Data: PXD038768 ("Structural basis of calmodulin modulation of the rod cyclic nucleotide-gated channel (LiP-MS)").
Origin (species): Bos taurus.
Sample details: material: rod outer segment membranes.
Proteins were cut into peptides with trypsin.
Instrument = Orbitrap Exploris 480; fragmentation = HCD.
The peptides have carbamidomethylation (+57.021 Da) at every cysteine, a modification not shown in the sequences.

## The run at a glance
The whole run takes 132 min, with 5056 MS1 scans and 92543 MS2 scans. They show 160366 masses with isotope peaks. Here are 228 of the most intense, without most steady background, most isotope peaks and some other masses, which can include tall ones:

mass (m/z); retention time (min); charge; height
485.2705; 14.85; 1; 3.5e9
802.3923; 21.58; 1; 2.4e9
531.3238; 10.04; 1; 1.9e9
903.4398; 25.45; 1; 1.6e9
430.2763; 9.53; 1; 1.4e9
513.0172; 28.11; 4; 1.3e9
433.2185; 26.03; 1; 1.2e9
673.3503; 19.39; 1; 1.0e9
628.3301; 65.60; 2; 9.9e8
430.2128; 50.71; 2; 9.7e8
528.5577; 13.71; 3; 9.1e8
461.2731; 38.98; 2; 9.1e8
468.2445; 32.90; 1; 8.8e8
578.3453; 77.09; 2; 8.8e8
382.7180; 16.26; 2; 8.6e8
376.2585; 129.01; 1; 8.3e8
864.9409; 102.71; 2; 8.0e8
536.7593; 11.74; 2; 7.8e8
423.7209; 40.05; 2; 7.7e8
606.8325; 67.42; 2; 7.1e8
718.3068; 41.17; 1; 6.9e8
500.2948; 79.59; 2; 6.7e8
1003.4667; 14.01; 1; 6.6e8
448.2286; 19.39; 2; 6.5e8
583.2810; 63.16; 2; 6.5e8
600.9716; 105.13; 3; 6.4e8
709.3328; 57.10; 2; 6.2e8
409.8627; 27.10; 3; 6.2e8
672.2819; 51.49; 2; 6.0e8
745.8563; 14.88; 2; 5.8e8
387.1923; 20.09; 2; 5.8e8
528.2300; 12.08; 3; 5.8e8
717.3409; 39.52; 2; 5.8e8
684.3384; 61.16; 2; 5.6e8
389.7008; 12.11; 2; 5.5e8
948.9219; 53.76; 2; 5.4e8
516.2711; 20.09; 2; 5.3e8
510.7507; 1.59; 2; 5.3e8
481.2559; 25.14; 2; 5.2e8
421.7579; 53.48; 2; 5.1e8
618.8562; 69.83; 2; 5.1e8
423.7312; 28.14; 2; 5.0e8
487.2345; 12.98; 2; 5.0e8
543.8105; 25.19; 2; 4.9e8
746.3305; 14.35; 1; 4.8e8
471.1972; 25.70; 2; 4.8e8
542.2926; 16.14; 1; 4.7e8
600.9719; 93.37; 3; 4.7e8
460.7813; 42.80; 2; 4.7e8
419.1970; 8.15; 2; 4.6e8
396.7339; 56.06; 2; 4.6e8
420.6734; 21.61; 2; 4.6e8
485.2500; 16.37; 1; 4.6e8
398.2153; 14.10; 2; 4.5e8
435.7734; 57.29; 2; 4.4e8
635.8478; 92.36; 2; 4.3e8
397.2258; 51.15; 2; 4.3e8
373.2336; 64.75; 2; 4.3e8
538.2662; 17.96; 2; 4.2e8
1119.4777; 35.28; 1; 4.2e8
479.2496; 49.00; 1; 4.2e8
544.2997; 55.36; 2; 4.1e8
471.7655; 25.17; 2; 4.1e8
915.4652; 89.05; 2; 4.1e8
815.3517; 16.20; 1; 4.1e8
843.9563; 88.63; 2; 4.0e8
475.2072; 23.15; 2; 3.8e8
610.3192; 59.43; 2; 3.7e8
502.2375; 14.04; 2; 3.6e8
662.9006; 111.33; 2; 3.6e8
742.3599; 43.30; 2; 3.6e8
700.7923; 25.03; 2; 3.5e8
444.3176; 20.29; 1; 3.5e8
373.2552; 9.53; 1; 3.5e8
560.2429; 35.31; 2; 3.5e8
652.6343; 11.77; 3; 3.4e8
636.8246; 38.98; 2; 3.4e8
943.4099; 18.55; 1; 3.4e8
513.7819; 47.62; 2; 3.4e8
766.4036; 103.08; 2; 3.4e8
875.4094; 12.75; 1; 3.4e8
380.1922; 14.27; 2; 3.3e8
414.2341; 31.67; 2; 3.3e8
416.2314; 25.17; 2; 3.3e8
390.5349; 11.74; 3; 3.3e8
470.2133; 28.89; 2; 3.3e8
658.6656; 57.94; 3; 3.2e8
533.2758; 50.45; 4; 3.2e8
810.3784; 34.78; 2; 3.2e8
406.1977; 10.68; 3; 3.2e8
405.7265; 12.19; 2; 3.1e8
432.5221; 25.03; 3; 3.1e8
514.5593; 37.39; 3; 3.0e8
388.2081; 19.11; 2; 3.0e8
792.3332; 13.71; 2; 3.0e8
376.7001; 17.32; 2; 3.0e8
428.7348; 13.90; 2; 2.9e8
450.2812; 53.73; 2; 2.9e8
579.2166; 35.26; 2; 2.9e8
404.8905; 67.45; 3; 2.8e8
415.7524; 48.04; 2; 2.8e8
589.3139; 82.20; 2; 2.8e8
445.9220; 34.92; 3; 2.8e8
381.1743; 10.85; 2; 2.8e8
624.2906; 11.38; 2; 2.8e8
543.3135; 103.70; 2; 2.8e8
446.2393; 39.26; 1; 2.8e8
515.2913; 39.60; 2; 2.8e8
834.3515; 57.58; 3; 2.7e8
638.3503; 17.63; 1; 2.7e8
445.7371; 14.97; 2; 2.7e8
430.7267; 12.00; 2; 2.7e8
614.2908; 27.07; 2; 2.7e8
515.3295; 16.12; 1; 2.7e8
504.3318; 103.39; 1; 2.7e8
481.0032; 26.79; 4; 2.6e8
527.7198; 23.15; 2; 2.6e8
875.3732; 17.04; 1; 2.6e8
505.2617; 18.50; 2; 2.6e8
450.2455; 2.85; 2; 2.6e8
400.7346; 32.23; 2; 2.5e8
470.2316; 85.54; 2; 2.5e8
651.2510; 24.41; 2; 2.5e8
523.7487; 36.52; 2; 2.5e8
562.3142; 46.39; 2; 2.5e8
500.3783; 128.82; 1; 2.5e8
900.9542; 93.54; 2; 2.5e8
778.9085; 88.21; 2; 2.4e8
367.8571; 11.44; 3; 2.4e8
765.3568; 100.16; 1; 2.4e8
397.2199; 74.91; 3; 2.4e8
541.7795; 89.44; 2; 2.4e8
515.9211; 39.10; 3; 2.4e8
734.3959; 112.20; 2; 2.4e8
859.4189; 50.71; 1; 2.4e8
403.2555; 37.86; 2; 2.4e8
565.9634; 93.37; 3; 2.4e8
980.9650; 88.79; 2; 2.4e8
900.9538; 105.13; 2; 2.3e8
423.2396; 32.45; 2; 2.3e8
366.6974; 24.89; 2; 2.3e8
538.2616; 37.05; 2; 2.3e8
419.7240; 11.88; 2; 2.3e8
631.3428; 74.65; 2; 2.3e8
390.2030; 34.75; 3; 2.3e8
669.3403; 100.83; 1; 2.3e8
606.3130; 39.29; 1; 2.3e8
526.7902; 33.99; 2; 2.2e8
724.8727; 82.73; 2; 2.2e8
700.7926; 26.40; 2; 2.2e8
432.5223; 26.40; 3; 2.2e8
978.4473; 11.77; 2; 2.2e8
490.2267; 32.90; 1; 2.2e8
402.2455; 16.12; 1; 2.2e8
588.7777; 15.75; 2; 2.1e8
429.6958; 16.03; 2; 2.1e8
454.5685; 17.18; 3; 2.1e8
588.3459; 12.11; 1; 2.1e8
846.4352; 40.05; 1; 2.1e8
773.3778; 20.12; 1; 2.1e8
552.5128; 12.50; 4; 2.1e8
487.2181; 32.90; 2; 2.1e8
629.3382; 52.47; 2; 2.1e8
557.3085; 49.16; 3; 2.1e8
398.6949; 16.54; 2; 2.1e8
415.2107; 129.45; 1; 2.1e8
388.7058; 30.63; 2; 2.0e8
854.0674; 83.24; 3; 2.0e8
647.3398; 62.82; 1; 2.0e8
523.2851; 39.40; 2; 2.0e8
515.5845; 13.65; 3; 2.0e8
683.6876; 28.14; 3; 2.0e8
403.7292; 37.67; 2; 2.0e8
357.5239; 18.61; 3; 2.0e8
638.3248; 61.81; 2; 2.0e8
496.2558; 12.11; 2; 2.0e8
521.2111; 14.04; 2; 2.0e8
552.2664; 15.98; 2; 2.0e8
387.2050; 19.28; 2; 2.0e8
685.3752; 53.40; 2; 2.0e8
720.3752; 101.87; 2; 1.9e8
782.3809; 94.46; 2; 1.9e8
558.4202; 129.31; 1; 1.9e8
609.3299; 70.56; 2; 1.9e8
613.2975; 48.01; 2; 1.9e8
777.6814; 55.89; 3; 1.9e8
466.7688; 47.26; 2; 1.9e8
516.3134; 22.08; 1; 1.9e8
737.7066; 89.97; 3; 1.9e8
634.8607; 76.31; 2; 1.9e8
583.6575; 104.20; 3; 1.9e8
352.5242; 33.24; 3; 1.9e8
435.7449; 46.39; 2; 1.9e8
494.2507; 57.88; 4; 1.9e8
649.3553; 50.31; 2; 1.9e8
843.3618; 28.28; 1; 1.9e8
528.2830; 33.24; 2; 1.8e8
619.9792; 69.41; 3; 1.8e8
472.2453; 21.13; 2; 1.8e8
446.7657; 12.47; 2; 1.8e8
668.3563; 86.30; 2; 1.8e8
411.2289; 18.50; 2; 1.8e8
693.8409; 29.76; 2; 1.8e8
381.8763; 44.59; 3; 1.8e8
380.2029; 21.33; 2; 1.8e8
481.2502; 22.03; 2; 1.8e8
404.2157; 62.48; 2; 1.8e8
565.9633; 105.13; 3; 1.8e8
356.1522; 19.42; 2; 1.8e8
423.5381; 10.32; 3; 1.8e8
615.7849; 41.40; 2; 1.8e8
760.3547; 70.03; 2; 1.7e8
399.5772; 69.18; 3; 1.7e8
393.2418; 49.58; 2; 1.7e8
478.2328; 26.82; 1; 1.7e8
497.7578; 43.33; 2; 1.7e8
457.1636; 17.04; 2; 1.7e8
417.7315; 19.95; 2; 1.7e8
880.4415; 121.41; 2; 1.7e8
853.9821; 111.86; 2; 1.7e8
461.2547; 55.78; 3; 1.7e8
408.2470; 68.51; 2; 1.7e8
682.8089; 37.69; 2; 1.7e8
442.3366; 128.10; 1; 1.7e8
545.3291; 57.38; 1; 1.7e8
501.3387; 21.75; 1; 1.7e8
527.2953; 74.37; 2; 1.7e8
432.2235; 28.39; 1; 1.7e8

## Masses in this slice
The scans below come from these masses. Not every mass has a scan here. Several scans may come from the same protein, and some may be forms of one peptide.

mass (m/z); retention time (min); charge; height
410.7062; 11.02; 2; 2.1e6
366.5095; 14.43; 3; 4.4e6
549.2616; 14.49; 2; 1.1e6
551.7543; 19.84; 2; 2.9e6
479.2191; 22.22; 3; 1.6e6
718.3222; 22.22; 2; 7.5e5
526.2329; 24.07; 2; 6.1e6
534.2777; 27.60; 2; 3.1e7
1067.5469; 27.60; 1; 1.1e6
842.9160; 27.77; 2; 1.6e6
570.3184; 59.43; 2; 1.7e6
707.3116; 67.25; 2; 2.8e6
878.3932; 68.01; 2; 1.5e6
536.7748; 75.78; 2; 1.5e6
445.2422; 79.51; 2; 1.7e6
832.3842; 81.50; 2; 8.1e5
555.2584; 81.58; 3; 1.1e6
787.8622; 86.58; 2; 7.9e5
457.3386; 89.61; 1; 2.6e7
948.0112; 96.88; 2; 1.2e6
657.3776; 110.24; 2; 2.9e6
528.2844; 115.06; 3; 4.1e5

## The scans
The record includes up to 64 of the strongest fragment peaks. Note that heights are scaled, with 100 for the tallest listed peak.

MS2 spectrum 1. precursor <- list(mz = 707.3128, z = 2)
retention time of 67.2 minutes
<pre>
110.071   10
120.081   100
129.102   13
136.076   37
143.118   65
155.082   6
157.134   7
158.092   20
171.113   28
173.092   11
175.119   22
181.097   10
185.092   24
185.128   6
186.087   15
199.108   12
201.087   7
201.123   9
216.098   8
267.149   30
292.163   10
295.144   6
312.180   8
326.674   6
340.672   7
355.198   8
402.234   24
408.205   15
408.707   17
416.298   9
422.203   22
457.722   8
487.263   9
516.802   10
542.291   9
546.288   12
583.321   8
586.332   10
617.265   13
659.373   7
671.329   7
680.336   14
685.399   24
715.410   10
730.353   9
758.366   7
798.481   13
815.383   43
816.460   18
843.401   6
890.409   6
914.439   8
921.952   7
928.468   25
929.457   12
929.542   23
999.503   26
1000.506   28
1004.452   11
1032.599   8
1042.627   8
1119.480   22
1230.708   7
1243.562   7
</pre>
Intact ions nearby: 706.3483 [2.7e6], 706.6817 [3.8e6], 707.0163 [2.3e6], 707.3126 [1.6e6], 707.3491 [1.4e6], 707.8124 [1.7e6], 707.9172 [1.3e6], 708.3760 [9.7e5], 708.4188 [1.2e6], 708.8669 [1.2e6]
Assignments:
ion	m/z
y4	402.23
y6	546.29
y7	659.37
y10	1004.45
y11	1119.48
b2	295.14
y1-H2O	129.10
a2	267.15
LGSP internal	355.20
F immonium	120.08
Ranking: {"FFDDDDLGSPASK": 0.85, "another sequence or form": 0.15}
Protein: RP1 like 1 (RP1L1, E1BN32)

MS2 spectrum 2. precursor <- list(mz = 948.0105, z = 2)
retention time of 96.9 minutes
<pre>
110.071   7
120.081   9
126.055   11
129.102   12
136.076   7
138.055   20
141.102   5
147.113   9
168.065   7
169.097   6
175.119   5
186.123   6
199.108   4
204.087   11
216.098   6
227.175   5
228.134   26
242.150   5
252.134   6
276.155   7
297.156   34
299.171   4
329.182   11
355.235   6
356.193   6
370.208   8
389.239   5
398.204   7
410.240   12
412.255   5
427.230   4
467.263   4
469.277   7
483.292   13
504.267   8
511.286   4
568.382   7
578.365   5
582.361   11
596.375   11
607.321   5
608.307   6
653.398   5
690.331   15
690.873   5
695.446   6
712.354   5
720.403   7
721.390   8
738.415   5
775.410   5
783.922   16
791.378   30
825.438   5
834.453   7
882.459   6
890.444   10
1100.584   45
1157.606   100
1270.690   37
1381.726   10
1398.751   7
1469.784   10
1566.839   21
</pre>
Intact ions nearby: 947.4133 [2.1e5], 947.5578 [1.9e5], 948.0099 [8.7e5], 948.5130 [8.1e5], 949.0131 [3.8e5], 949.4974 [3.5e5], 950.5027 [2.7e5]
Assignments:
ion	m/z
y1	147.11
y2	276.16
y3	389.24
y4	504.27
y6	690.33
y7	791.38
y8	890.44
y10	1100.58
y11	1157.61
y12	1270.69
y13	1398.75
y14	1469.78
y15	1566.84
y15 2+	783.92
y16 2+	834.45
b2	228.13
b3	329.18
b7	738.42
y1-H2O	129.10
y13-NH3	1381.73
y13-H2O 2+	690.87
y15-NH3 2+	775.41
y16-H2O 2+	825.44
y17-H2O 2+	882.46
b6-H2O	607.32
b6-NH3	608.31
b7-H2O	720.40
b7-NH3	721.39
PA-CO internal	141.10
PA internal	169.10
TP internal	199.11
NT internal	216.10
QL internal	242.15
PAQ internal	297.16
QLG internal	299.17
AQLG internal	370.21
TPAQ internal	398.20
PAQL internal	410.24
PAQLG internal	467.26
Ranking: {"LNTPAQLGPLVTGEDIEK": 0.99}
Protein: RP1 like 1 (RP1L1, E1BN32)

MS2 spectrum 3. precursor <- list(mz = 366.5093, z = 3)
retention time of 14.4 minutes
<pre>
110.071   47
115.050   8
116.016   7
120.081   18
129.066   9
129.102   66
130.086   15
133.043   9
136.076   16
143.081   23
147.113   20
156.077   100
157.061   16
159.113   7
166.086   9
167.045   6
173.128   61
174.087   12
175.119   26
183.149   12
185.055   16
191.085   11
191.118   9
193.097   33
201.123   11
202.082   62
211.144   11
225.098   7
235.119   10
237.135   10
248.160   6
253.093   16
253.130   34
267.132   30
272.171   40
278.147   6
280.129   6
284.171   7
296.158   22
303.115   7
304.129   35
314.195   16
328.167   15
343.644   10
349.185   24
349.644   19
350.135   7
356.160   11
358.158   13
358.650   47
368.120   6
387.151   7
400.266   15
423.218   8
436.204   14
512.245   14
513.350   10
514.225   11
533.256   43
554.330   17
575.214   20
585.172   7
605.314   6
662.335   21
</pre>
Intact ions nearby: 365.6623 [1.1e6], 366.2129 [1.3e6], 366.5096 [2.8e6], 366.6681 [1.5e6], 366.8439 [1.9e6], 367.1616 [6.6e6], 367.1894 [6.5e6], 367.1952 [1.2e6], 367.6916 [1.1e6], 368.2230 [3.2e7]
Assignments:
ion	m/z
y1	175.12
y2	272.17
y3	400.27
y4	513.35
y7 2+	423.22
y8 3+	328.17
b2	253.09
b3	368.12
b5	585.17
a2	225.10
H immonium	110.07
C(cam) immonium	133.04
Ranking: {"DHDGCLKPR": 0.90}
Protein: RP1 like 1 (RP1L1, E1BN32)

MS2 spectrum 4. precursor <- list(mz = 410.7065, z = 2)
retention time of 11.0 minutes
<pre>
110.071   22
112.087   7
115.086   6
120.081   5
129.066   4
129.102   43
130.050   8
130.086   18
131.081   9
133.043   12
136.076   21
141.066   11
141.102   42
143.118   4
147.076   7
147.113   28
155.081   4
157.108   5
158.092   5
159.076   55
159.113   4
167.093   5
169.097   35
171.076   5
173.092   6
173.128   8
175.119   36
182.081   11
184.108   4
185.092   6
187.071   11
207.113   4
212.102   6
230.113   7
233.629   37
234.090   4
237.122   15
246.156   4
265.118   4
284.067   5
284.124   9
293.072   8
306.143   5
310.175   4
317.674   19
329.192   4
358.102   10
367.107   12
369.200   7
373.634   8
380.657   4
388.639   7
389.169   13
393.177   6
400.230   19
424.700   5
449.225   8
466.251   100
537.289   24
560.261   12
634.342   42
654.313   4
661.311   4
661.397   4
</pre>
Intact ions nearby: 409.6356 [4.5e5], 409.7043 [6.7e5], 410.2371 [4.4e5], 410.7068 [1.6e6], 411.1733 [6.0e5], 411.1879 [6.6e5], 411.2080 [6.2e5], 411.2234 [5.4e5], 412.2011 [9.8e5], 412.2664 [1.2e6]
Assignments:
ion	m/z
y1	175.12
y3	369.20
y4	466.25
y4 2+	233.63
y5	537.29
y6	634.34
y6 2+	317.67
b2	187.07
b3	284.12
y1-H2O	157.11
y1-NH3	158.09
y4-NH3	449.23
a2	159.08
AP-CO internal	141.10
PG internal	155.08
AP internal	169.10
H immonium	110.07
R-NH3 immonium	112.09
Ranking: {"DAPAPGHR": 0.98}
Protein: RP1 like 1 (RP1L1, E1BN32)

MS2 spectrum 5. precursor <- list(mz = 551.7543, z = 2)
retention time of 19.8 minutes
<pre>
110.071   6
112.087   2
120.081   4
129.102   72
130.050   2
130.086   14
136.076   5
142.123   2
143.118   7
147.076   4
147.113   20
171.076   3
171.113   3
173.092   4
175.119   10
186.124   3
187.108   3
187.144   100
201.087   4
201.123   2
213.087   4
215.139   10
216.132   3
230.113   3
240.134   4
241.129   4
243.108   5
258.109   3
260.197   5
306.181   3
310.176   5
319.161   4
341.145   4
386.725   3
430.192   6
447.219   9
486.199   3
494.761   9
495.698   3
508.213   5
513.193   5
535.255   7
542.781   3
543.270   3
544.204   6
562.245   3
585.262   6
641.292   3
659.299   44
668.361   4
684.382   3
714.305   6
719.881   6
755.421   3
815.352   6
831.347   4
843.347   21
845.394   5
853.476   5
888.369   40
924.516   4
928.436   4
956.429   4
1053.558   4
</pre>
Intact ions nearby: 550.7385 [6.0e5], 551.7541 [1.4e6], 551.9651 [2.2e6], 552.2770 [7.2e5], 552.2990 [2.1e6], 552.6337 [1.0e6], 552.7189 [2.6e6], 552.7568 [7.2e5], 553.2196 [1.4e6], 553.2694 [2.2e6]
Assignments:
ion	m/z
y1	147.11
y3	319.16
y4	447.22
y5	562.25
y6	659.30
y8	831.35
y9	888.37
b2	215.14
y1-H2O	129.10
y1-NH3	130.09
y4-NH3	430.19
y6-H2O	641.29
a2	187.14
LG-CO internal	143.12
LG internal	171.11
DP internal	213.09
PDQ internal	341.15
PDQGD internal	513.19
Ranking: {"TLGGDPDQGDK": 0.99}
Protein: RP1 like 1 (RP1L1, E1BN32)

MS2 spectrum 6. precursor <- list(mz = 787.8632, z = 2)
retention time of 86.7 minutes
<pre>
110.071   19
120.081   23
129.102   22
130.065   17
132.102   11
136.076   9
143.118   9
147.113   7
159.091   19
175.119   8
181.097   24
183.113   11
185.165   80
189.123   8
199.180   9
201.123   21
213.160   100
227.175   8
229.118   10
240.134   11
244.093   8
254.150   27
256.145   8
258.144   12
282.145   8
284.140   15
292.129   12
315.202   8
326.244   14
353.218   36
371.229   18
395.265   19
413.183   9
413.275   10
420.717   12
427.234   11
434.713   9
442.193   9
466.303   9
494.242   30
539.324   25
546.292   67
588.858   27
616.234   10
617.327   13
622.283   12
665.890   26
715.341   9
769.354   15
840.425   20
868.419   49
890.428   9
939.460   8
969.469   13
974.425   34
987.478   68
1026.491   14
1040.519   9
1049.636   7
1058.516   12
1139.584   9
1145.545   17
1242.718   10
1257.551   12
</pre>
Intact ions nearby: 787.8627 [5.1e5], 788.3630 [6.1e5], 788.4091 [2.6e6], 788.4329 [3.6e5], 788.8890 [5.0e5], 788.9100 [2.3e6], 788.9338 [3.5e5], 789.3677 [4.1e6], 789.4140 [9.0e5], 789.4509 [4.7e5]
Assignments:
ion	m/z
y1	132.10
y2	189.12
b6	715.34
b9	974.43
b11	1257.55
W immonium	159.09
Ranking: {"KTEPCVGSDPWEGL": 0.70, "another sequence or form": 0.30}
Protein: RP1 like 1 (RP1L1, E1BN32), if the peptide is right

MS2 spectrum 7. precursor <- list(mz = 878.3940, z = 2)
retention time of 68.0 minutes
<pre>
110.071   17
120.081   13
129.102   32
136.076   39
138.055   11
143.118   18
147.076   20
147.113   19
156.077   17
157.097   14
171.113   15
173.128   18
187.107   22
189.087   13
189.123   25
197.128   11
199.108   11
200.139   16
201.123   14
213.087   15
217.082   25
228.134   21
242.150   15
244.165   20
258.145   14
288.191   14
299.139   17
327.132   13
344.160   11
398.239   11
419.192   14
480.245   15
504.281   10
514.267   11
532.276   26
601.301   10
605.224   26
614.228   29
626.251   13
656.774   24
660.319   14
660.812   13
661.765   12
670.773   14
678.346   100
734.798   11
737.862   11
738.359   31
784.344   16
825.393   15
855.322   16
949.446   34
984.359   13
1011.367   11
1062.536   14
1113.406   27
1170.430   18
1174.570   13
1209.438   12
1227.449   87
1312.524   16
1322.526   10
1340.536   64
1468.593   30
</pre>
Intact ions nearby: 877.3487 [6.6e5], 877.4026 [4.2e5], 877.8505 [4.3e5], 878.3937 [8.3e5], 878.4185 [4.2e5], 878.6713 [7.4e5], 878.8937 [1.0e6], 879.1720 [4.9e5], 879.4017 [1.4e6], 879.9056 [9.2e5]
Assignments:
ion	m/z
y2	189.12
y3	288.19
b2	217.08
b7	626.25
b10	855.32
b11	984.36
b12	1113.41
b13	1170.43
b14	1227.45
b14 2+	614.23
b15	1340.54
b15 2+	670.77
b16	1468.59
b16 2+	734.80
y2-H2O	171.11
y4-H2O	398.24
b14-H2O	1209.44
b14-H2O 2+	605.22
b15-H2O	1322.53
b15-H2O 2+	661.77
a2	189.09
GGL internal	228.13
H immonium	110.07
Ranking: {"SETGGGHGGDEEGGLQVGL": 0.99}
Protein: RP1 like 1 (RP1L1, E1BN32)

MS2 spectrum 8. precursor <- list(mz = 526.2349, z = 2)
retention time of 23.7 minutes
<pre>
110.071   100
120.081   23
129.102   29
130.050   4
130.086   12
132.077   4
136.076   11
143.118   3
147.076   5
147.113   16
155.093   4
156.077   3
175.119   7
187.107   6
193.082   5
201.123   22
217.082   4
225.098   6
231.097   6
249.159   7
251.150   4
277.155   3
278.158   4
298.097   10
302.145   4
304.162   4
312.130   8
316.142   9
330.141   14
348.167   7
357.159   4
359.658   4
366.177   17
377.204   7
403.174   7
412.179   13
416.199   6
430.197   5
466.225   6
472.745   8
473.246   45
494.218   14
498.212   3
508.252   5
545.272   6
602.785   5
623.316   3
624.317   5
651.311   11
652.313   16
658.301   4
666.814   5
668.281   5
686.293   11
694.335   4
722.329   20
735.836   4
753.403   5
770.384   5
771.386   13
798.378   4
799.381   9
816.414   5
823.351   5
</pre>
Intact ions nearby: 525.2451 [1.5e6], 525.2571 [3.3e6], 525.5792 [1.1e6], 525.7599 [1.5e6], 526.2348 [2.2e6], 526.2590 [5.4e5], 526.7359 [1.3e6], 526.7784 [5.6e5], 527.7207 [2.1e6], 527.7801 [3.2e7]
Assignments:
ion	m/z
y2	193.08
y3	330.14
y6	686.29
y7	823.35
y7 2+	412.18
b3	366.18
b5 2+	312.13
b6	722.33
b7 2+	430.20
y5-H2O	508.25
y6-H2O	668.28
y7-H2O 2+	403.17
b3-H2O	348.17
a2	201.12
a6	694.34
CPV internal	357.16
HCPV internal	494.22
H immonium	110.07
Ranking: {"DIHCPVHSS": 0.95}
Protein: RP1 like 1 (RP1L1, E1BN32)

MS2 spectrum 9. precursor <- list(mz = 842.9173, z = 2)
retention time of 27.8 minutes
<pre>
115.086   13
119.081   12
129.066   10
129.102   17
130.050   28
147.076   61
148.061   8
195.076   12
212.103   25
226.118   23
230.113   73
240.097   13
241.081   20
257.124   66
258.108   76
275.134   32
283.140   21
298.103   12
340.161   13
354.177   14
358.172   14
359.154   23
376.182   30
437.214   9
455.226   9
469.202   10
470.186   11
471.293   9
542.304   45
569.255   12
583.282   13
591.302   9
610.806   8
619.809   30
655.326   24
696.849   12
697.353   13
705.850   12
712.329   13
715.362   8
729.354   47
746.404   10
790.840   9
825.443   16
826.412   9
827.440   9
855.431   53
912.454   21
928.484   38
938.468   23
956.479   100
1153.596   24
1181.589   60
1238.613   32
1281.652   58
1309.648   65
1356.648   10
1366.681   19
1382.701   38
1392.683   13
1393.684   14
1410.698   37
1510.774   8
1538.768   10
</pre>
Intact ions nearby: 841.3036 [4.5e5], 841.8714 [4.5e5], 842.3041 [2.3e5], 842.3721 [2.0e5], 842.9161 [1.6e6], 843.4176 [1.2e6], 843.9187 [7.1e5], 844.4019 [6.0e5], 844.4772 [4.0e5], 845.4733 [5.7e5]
Assignments:
ion	m/z
y1	147.08
y2	275.13
y3	376.18
y7	729.35
y13	1356.65
b5	542.30
b8	855.43
b9	956.48
b11	1181.59
b11 2+	591.30
b12	1238.61
b12 2+	619.81
b13	1309.65
b13 2+	655.33
b14	1410.70
b14 2+	705.85
y1-H2O	129.07
y1-NH3	130.05
y2-H2O	257.12
y2-NH3	258.11
y3-H2O	358.17
y3-NH3	359.15
y7-NH3	712.33
b9-H2O	938.47
b12-H2O 2+	610.81
b14-H2O	1392.68
b14-H2O 2+	696.85
a8	827.44
a9	928.48
a11	1153.60
a13	1281.65
a14	1382.70
TQ-H2O internal	212.10
PQ internal	226.12
TQ internal	230.11
PQG internal	283.14
PQGA internal	354.18
PQGAT internal	455.23
PQGATQ internal	583.28
b14-H2O 2+ isotope	697.35
b14-H2O isotope	1393.68
Ranking: {"LSQGRPSETPQGATQQ": 0.99}
Protein: RP1 like 1 (RP1L1, E1BN32)

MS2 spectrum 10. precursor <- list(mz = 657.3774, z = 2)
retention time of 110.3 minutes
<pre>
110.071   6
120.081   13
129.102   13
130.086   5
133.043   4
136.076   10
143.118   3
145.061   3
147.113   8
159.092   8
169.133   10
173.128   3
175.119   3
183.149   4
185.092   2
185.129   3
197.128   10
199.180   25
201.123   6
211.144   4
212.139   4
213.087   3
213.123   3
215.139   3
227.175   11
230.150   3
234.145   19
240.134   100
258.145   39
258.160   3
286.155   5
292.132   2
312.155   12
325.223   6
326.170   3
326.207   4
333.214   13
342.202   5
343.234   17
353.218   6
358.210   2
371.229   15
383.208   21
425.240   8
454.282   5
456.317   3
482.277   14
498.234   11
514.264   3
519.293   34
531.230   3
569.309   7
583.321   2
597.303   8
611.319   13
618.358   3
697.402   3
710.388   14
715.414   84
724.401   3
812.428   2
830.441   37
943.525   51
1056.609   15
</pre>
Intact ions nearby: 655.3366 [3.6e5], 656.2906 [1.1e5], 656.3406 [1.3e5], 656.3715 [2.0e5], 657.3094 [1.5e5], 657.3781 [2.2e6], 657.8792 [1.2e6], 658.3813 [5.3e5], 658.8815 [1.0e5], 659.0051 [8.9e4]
Assignments:
ion	m/z
y1	147.11
y2	234.15
y3	333.21
y4	519.29
y5	618.36
y6	715.41
y6 2+	358.21
y7	830.44
y8	943.53
y9	1056.61
b2	145.06
b3	258.15
b4	371.23
y1-H2O	129.10
y1-NH3	130.09
y6-H2O	697.40
y7-H2O	812.43
b3-H2O	240.13
b4-H2O	353.22
a3	230.15
a4	343.23
PV-CO internal	169.13
SL-CO internal	173.13
DP-CO internal	185.09
PV internal	197.13
LI-CO internal	199.18
SL internal	201.12
DP internal	213.09
LI internal	227.18
VW-CO internal	258.16
VW internal	286.16
DPV internal	312.16
LDP internal	326.17
ILD internal	342.20
PVW internal	383.21
LDPV internal	425.24
PVWV internal	482.28
DPVW internal	498.23
PVWVS internal	569.31
W immonium	159.09
Ranking: {"GSLILDPVWVSK": 0.99}
Protein: RP1 like 1 (RP1L1, E1BN32)

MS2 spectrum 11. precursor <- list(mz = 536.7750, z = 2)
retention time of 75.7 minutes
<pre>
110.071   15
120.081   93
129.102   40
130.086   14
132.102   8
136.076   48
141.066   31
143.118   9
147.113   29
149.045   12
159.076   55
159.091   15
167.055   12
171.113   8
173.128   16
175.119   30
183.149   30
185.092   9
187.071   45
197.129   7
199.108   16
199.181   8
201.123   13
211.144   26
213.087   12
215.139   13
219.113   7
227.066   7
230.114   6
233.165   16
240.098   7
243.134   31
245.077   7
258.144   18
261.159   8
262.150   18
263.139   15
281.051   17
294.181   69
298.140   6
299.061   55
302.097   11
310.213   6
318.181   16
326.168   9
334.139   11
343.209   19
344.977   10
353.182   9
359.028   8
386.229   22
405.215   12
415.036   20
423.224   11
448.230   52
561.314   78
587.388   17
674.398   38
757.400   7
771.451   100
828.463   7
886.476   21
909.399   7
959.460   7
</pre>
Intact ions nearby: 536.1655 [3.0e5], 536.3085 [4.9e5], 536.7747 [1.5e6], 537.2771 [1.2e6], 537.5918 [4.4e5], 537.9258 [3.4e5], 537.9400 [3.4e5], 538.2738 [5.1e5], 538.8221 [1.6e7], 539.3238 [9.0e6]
Assignments:
ion	m/z
y1	175.12
y2	262.15
y3	448.23
y4	561.31
y5	674.40
y6	771.45
y6 2+	386.23
y7	886.48
b2	187.07
b3	302.10
a2	159.08
DPL internal	326.17
W immonium	159.09
Ranking: {"GEDPLLWSR": 0.99}
Protein: RP1 like 1 (RP1L1, E1BN32)

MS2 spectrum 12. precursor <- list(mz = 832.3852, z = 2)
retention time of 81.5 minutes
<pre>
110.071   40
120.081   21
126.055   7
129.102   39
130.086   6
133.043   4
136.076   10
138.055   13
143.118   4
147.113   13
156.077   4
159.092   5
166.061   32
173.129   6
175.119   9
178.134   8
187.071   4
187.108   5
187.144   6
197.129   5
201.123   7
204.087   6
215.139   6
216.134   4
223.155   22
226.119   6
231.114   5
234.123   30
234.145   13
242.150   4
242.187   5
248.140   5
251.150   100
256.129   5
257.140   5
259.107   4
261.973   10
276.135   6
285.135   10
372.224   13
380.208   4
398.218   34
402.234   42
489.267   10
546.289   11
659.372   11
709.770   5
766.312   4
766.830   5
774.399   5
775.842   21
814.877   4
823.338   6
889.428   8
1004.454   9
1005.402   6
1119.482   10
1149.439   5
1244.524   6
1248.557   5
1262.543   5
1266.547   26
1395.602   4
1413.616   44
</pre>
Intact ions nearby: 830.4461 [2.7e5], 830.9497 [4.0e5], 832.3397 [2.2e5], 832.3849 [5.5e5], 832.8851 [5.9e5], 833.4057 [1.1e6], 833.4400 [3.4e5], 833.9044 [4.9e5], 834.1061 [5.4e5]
Relative to scan 1, this peptide measures about 250.14 Da heavier. The peaks in common include that scan's y4, y6, y7, y10 and y11.
Assignments:
ion	m/z
y1	147.11
y2	234.15
y4	402.23
y5	489.27
y6	546.29
y7	659.37
y8	774.40
y9	889.43
y10	1004.45
y11	1119.48
y12	1266.55
y13	1413.62
y14 2+	775.84
b2	251.15
b3	398.22
b8	1005.40
b11	1262.54
y1-H2O	129.10
y1-NH3	130.09
y2-H2O	216.13
y13-H2O	1395.60
y14-H2O 2+	766.83
b3-H2O	380.21
b11-H2O	1244.52
a2	223.16
SPA internal	256.13
HF-CO internal	257.14
HF internal	285.14
H immonium	110.07
F immonium	120.08
Ranking: {"LHFFDDDDLGSPASK": 0.99}
Protein: RP1 like 1 (RP1L1, E1BN32)

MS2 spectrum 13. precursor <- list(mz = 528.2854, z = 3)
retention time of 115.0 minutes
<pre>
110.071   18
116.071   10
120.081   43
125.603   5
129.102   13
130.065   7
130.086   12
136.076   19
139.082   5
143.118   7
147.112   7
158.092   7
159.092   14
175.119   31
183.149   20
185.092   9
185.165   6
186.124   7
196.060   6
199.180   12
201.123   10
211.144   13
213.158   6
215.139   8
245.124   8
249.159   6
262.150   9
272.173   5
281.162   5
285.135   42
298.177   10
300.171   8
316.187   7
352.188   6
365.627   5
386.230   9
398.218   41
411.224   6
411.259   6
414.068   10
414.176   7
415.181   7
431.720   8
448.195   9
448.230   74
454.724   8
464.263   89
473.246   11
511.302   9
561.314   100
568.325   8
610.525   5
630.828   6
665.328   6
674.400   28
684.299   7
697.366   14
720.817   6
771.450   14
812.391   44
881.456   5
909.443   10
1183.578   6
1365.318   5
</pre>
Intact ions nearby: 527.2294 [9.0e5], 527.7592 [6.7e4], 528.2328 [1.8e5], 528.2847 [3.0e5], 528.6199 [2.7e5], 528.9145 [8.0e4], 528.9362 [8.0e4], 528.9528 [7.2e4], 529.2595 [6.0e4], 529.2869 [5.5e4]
Compared with scan 11, this peptide measures about 510.30 Da heavier. The peaks in common include scan 11's y1, y2, y3, y4, y5, y6 and y6 2+. Moved by the same mass: scan 11's b2 to 697.37 (b6 here), b3 to 812.39 (b7 here).
Assignments:
ion	m/z
y1	175.12
y2	262.15
y3	448.23
y4	561.31
y4 2+	281.16
y5	674.40
y6	771.45
y6 2+	386.23
b2	285.14
b3	398.22
b4	511.30
b5	568.33
b6	697.37
b7	812.39
b8	909.44
y1-NH3	158.09
y2-NH3	245.12
a8	881.46
PL-CO internal	183.15
PL internal	211.14
LW internal	300.17
LGED internal	415.18
H immonium	110.07
F immonium	120.08
W immonium	159.09
Ranking: {"FHLLGEDPLLWSR": 0.99}
Protein: RP1 like 1 (RP1L1, E1BN32)

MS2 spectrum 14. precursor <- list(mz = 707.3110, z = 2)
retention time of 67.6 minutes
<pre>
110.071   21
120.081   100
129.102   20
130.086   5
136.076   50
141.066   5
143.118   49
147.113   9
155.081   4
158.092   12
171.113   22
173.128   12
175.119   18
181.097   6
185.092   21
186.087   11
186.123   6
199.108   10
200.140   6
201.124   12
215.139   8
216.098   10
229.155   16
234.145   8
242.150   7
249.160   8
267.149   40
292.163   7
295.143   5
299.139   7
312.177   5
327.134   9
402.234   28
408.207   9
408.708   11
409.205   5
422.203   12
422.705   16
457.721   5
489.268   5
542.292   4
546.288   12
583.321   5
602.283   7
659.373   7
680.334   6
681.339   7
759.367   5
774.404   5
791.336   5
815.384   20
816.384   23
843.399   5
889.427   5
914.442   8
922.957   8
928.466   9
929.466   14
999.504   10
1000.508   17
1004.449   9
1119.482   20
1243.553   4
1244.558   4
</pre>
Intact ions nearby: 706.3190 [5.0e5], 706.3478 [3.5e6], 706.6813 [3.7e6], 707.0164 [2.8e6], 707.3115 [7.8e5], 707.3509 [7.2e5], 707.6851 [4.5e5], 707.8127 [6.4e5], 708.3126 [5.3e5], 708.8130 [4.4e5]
Same precursor as scan 1 and at about the same time. Shared peaks include that scan's b2, y4, y6, y7, y10 and y11.
Assignments:
ion	m/z
y1	147.11
y2	234.15
y4	402.23
y5	489.27
y6	546.29
y7	659.37
y8	774.40
y9	889.43
y10	1004.45
y11	1119.48
b2	295.14
y1-H2O	129.10
y1-NH3	130.09
a2	267.15
F immonium	120.08
Ranking: {"FFDDDDLGSPASK": 0.99}
Protein: RP1 like 1 (RP1L1, E1BN32)

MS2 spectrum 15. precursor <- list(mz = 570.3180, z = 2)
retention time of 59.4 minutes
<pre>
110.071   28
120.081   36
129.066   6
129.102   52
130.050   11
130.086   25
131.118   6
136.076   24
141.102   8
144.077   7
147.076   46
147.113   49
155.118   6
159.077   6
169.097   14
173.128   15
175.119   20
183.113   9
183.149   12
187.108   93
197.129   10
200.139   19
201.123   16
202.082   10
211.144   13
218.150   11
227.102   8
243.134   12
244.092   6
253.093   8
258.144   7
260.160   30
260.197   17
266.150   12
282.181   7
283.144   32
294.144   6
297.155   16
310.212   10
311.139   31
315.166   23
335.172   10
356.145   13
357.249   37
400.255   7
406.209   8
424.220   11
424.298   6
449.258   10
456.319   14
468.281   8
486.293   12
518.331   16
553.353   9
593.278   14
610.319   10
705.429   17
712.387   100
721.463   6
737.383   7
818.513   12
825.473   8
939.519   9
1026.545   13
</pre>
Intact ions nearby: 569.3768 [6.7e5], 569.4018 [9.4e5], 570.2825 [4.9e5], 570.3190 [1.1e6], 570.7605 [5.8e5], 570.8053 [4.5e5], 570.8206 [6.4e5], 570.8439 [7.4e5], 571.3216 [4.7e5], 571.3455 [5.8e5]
Assignments:
ion	m/z
y1	147.11
y2	260.20
y3	357.25
y4	486.29
y6	712.39
y7	825.47
y8	939.52
y9	1026.55
b2	201.12
b3	315.17
y1-H2O	129.10
y1-NH3	130.09
y4-H2O	468.28
b2-H2O	183.11
b3-H2O	297.16
a2	173.13
PEE internal	356.15
Ranking: {"LSNIPEEPIK": 0.99}
Protein: RP1 like 1 (RP1L1, E1BN32)

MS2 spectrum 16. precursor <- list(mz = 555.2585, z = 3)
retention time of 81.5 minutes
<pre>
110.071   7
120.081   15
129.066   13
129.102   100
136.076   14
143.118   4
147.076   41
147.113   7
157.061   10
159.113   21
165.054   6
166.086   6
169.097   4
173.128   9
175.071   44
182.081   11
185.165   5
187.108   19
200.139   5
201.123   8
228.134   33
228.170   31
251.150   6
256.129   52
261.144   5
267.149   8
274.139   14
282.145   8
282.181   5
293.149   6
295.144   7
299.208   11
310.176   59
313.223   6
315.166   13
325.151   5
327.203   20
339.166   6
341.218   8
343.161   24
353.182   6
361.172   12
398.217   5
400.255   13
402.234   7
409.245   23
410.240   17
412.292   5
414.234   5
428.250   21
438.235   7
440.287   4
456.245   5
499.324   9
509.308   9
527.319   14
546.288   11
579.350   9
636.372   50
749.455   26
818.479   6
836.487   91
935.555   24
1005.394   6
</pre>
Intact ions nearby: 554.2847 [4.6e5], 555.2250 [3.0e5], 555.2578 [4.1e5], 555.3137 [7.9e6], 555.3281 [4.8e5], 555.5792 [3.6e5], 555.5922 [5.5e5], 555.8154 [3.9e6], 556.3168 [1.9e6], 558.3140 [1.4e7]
Same neutral mass as scan 12, in a different charge state and at about the same time. Recurring here: that scan's b2, b3, b8, y1, y4 and y6.
Assignments:
ion	m/z
y1	147.11
y4	402.23
y6	546.29
b2	251.15
b3	398.22
b8	1005.39
y1-H2O	129.10
H immonium	110.07
F immonium	120.08
Ranking: {"LHFFDDDDLGSPASK": 0.90}
Protein: RP1 like 1 (RP1L1, E1BN32)

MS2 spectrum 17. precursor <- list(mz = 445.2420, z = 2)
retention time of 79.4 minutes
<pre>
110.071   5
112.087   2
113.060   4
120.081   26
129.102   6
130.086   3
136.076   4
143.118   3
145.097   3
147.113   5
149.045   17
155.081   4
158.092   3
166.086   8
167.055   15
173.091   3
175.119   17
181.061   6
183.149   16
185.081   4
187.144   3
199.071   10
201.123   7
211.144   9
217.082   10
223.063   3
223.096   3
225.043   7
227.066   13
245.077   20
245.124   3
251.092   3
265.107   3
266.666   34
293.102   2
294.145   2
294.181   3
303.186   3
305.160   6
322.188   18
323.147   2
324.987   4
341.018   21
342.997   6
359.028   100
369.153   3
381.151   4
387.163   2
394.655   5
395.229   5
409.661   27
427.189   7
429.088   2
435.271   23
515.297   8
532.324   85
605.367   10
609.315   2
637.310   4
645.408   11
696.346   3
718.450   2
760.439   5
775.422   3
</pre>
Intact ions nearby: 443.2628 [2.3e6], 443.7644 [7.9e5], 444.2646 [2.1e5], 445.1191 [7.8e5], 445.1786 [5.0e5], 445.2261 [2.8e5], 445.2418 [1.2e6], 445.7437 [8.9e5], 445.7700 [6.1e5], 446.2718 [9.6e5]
Assignments:
ion	m/z
y1	175.12
y2	322.19
y3	435.27
y4	532.32
y4 2+	266.67
y5	645.41
y6	760.44
b2	245.08
y1-NH3	158.09
y2-NH3	305.16
y4-NH3	515.30
b2-H2O	227.07
a2	217.08
LP-CO internal	183.15
LP internal	211.14
R-NH3 immonium	112.09
F immonium	120.08
Ranking: {"EDLPIFR": 0.99}
Protein: RP1 like 1 (RP1L1, E1BN32)

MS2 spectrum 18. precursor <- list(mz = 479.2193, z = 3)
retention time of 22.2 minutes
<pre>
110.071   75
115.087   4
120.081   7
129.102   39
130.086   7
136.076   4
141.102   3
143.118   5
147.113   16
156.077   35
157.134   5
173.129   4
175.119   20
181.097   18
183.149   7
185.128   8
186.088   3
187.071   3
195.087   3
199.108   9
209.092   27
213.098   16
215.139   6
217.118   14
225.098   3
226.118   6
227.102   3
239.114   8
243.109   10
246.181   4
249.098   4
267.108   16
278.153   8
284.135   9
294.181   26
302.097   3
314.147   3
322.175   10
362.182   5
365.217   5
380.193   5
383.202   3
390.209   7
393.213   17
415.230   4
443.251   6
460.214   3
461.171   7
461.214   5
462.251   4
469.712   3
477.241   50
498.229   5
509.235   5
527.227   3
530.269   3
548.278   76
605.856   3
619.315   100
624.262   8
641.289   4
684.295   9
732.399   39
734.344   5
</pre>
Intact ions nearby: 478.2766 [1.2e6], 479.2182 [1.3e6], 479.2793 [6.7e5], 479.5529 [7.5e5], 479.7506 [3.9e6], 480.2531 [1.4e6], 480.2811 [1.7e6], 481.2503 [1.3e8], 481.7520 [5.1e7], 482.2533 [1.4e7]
Assignments:
ion	m/z
y1	156.08
y2	213.10
y3	284.14
y4	383.20
y5	498.23
y7	684.30
b2	267.11
b3	380.19
b4	509.24
b5	624.26
b8 2+	469.71
b9 2+	527.23
y2-H2O	195.09
y12-NH3 2+	641.29
b2-H2O	249.10
b3-H2O	362.18
b6-H2O	734.34
a2	239.11
GED internal	302.10
H immonium	110.07
Ranking: {"HELEDKGEDVAGH": 0.99}
Protein: RP1 like 1 (RP1L1, E1BN32)

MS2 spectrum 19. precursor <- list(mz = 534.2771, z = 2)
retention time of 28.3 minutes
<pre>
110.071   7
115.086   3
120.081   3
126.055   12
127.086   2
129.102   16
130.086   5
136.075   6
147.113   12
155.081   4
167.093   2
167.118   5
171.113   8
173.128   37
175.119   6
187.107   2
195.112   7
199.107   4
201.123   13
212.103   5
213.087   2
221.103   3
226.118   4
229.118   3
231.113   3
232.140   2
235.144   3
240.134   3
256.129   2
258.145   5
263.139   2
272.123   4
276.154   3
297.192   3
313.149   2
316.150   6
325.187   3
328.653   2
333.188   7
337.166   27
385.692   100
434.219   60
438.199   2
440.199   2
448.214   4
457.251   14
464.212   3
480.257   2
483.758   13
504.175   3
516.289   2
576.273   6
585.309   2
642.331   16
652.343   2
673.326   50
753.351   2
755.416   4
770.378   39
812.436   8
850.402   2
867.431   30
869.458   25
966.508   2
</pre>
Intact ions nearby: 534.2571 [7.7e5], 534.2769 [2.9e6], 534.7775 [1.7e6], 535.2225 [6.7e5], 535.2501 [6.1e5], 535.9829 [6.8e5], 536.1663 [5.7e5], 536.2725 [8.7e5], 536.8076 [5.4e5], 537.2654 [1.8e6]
Assignments:
ion	m/z
y1	175.12
y2	232.14
y4	457.25
y5	585.31
y6	642.33
y7	755.42
y8	812.44
y9	869.46
y10	966.51
y10 2+	483.76
b2	199.11
b3	256.13
b4	313.15
a2	171.11
Ranking: {"TPGGLGQPQGR": 0.90}
Protein: RP1 like 1 (RP1L1, E1BN32)

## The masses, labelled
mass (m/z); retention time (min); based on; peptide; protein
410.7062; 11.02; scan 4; DAPAPGHR; RP1L1
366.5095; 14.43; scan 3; DHDGCLKPR; RP1L1
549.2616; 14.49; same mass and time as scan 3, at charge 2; DHDGCLKPR; RP1L1
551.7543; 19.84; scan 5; TLGGDPDQGDK; RP1L1
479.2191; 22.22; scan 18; HELEDKGEDVAGH; RP1L1
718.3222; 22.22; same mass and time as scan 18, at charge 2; HELEDKGEDVAGH; RP1L1
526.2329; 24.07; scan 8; DIHCPVHSS; RP1L1
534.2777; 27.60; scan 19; TPGGLGQPQGR; RP1L1
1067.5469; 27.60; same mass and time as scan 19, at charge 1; TPGGLGQPQGR; RP1L1
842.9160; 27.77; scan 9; LSQGRPSETPQGATQQ; RP1L1
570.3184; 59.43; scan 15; LSNIPEEPIK; RP1L1
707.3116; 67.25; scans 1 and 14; FFDDDDLGSPASK; RP1L1
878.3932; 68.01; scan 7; SETGGGHGGDEEGGLQVGL; RP1L1
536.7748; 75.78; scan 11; GEDPLLWSR; RP1L1
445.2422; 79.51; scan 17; EDLPIFR; RP1L1
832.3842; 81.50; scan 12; LHFFDDDDLGSPASK; RP1L1
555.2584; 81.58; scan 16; LHFFDDDDLGSPASK; RP1L1
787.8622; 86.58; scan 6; KTEPCVGSDPWEGL (uncertain); RP1L1, if the peptide is right
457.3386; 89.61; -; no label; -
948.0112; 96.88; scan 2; LNTPAQLGPLVTGEDIEK; RP1L1
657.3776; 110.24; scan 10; GSLILDPVWVSK; RP1L1
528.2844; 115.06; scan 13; FHLLGEDPLLWSR; RP1L1

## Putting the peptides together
- Scans 1, 2, 3, 4, 5, 7, 8, 9, 10, 11, 12, 13, 14, 15, 16, 17, 18 and 19: 16 peptides of RP1 like 1 (RP1L1, E1BN32). These scans cover residues 7-14, 112-122, 301-318, 336-348, 513-521, 548-563, 667-675, 865-887, 1018-1032, 1171-1181, 1322-1333, 1446-1452 and 1656-1674 of its 2226 residues. Scan 6 may belong here too.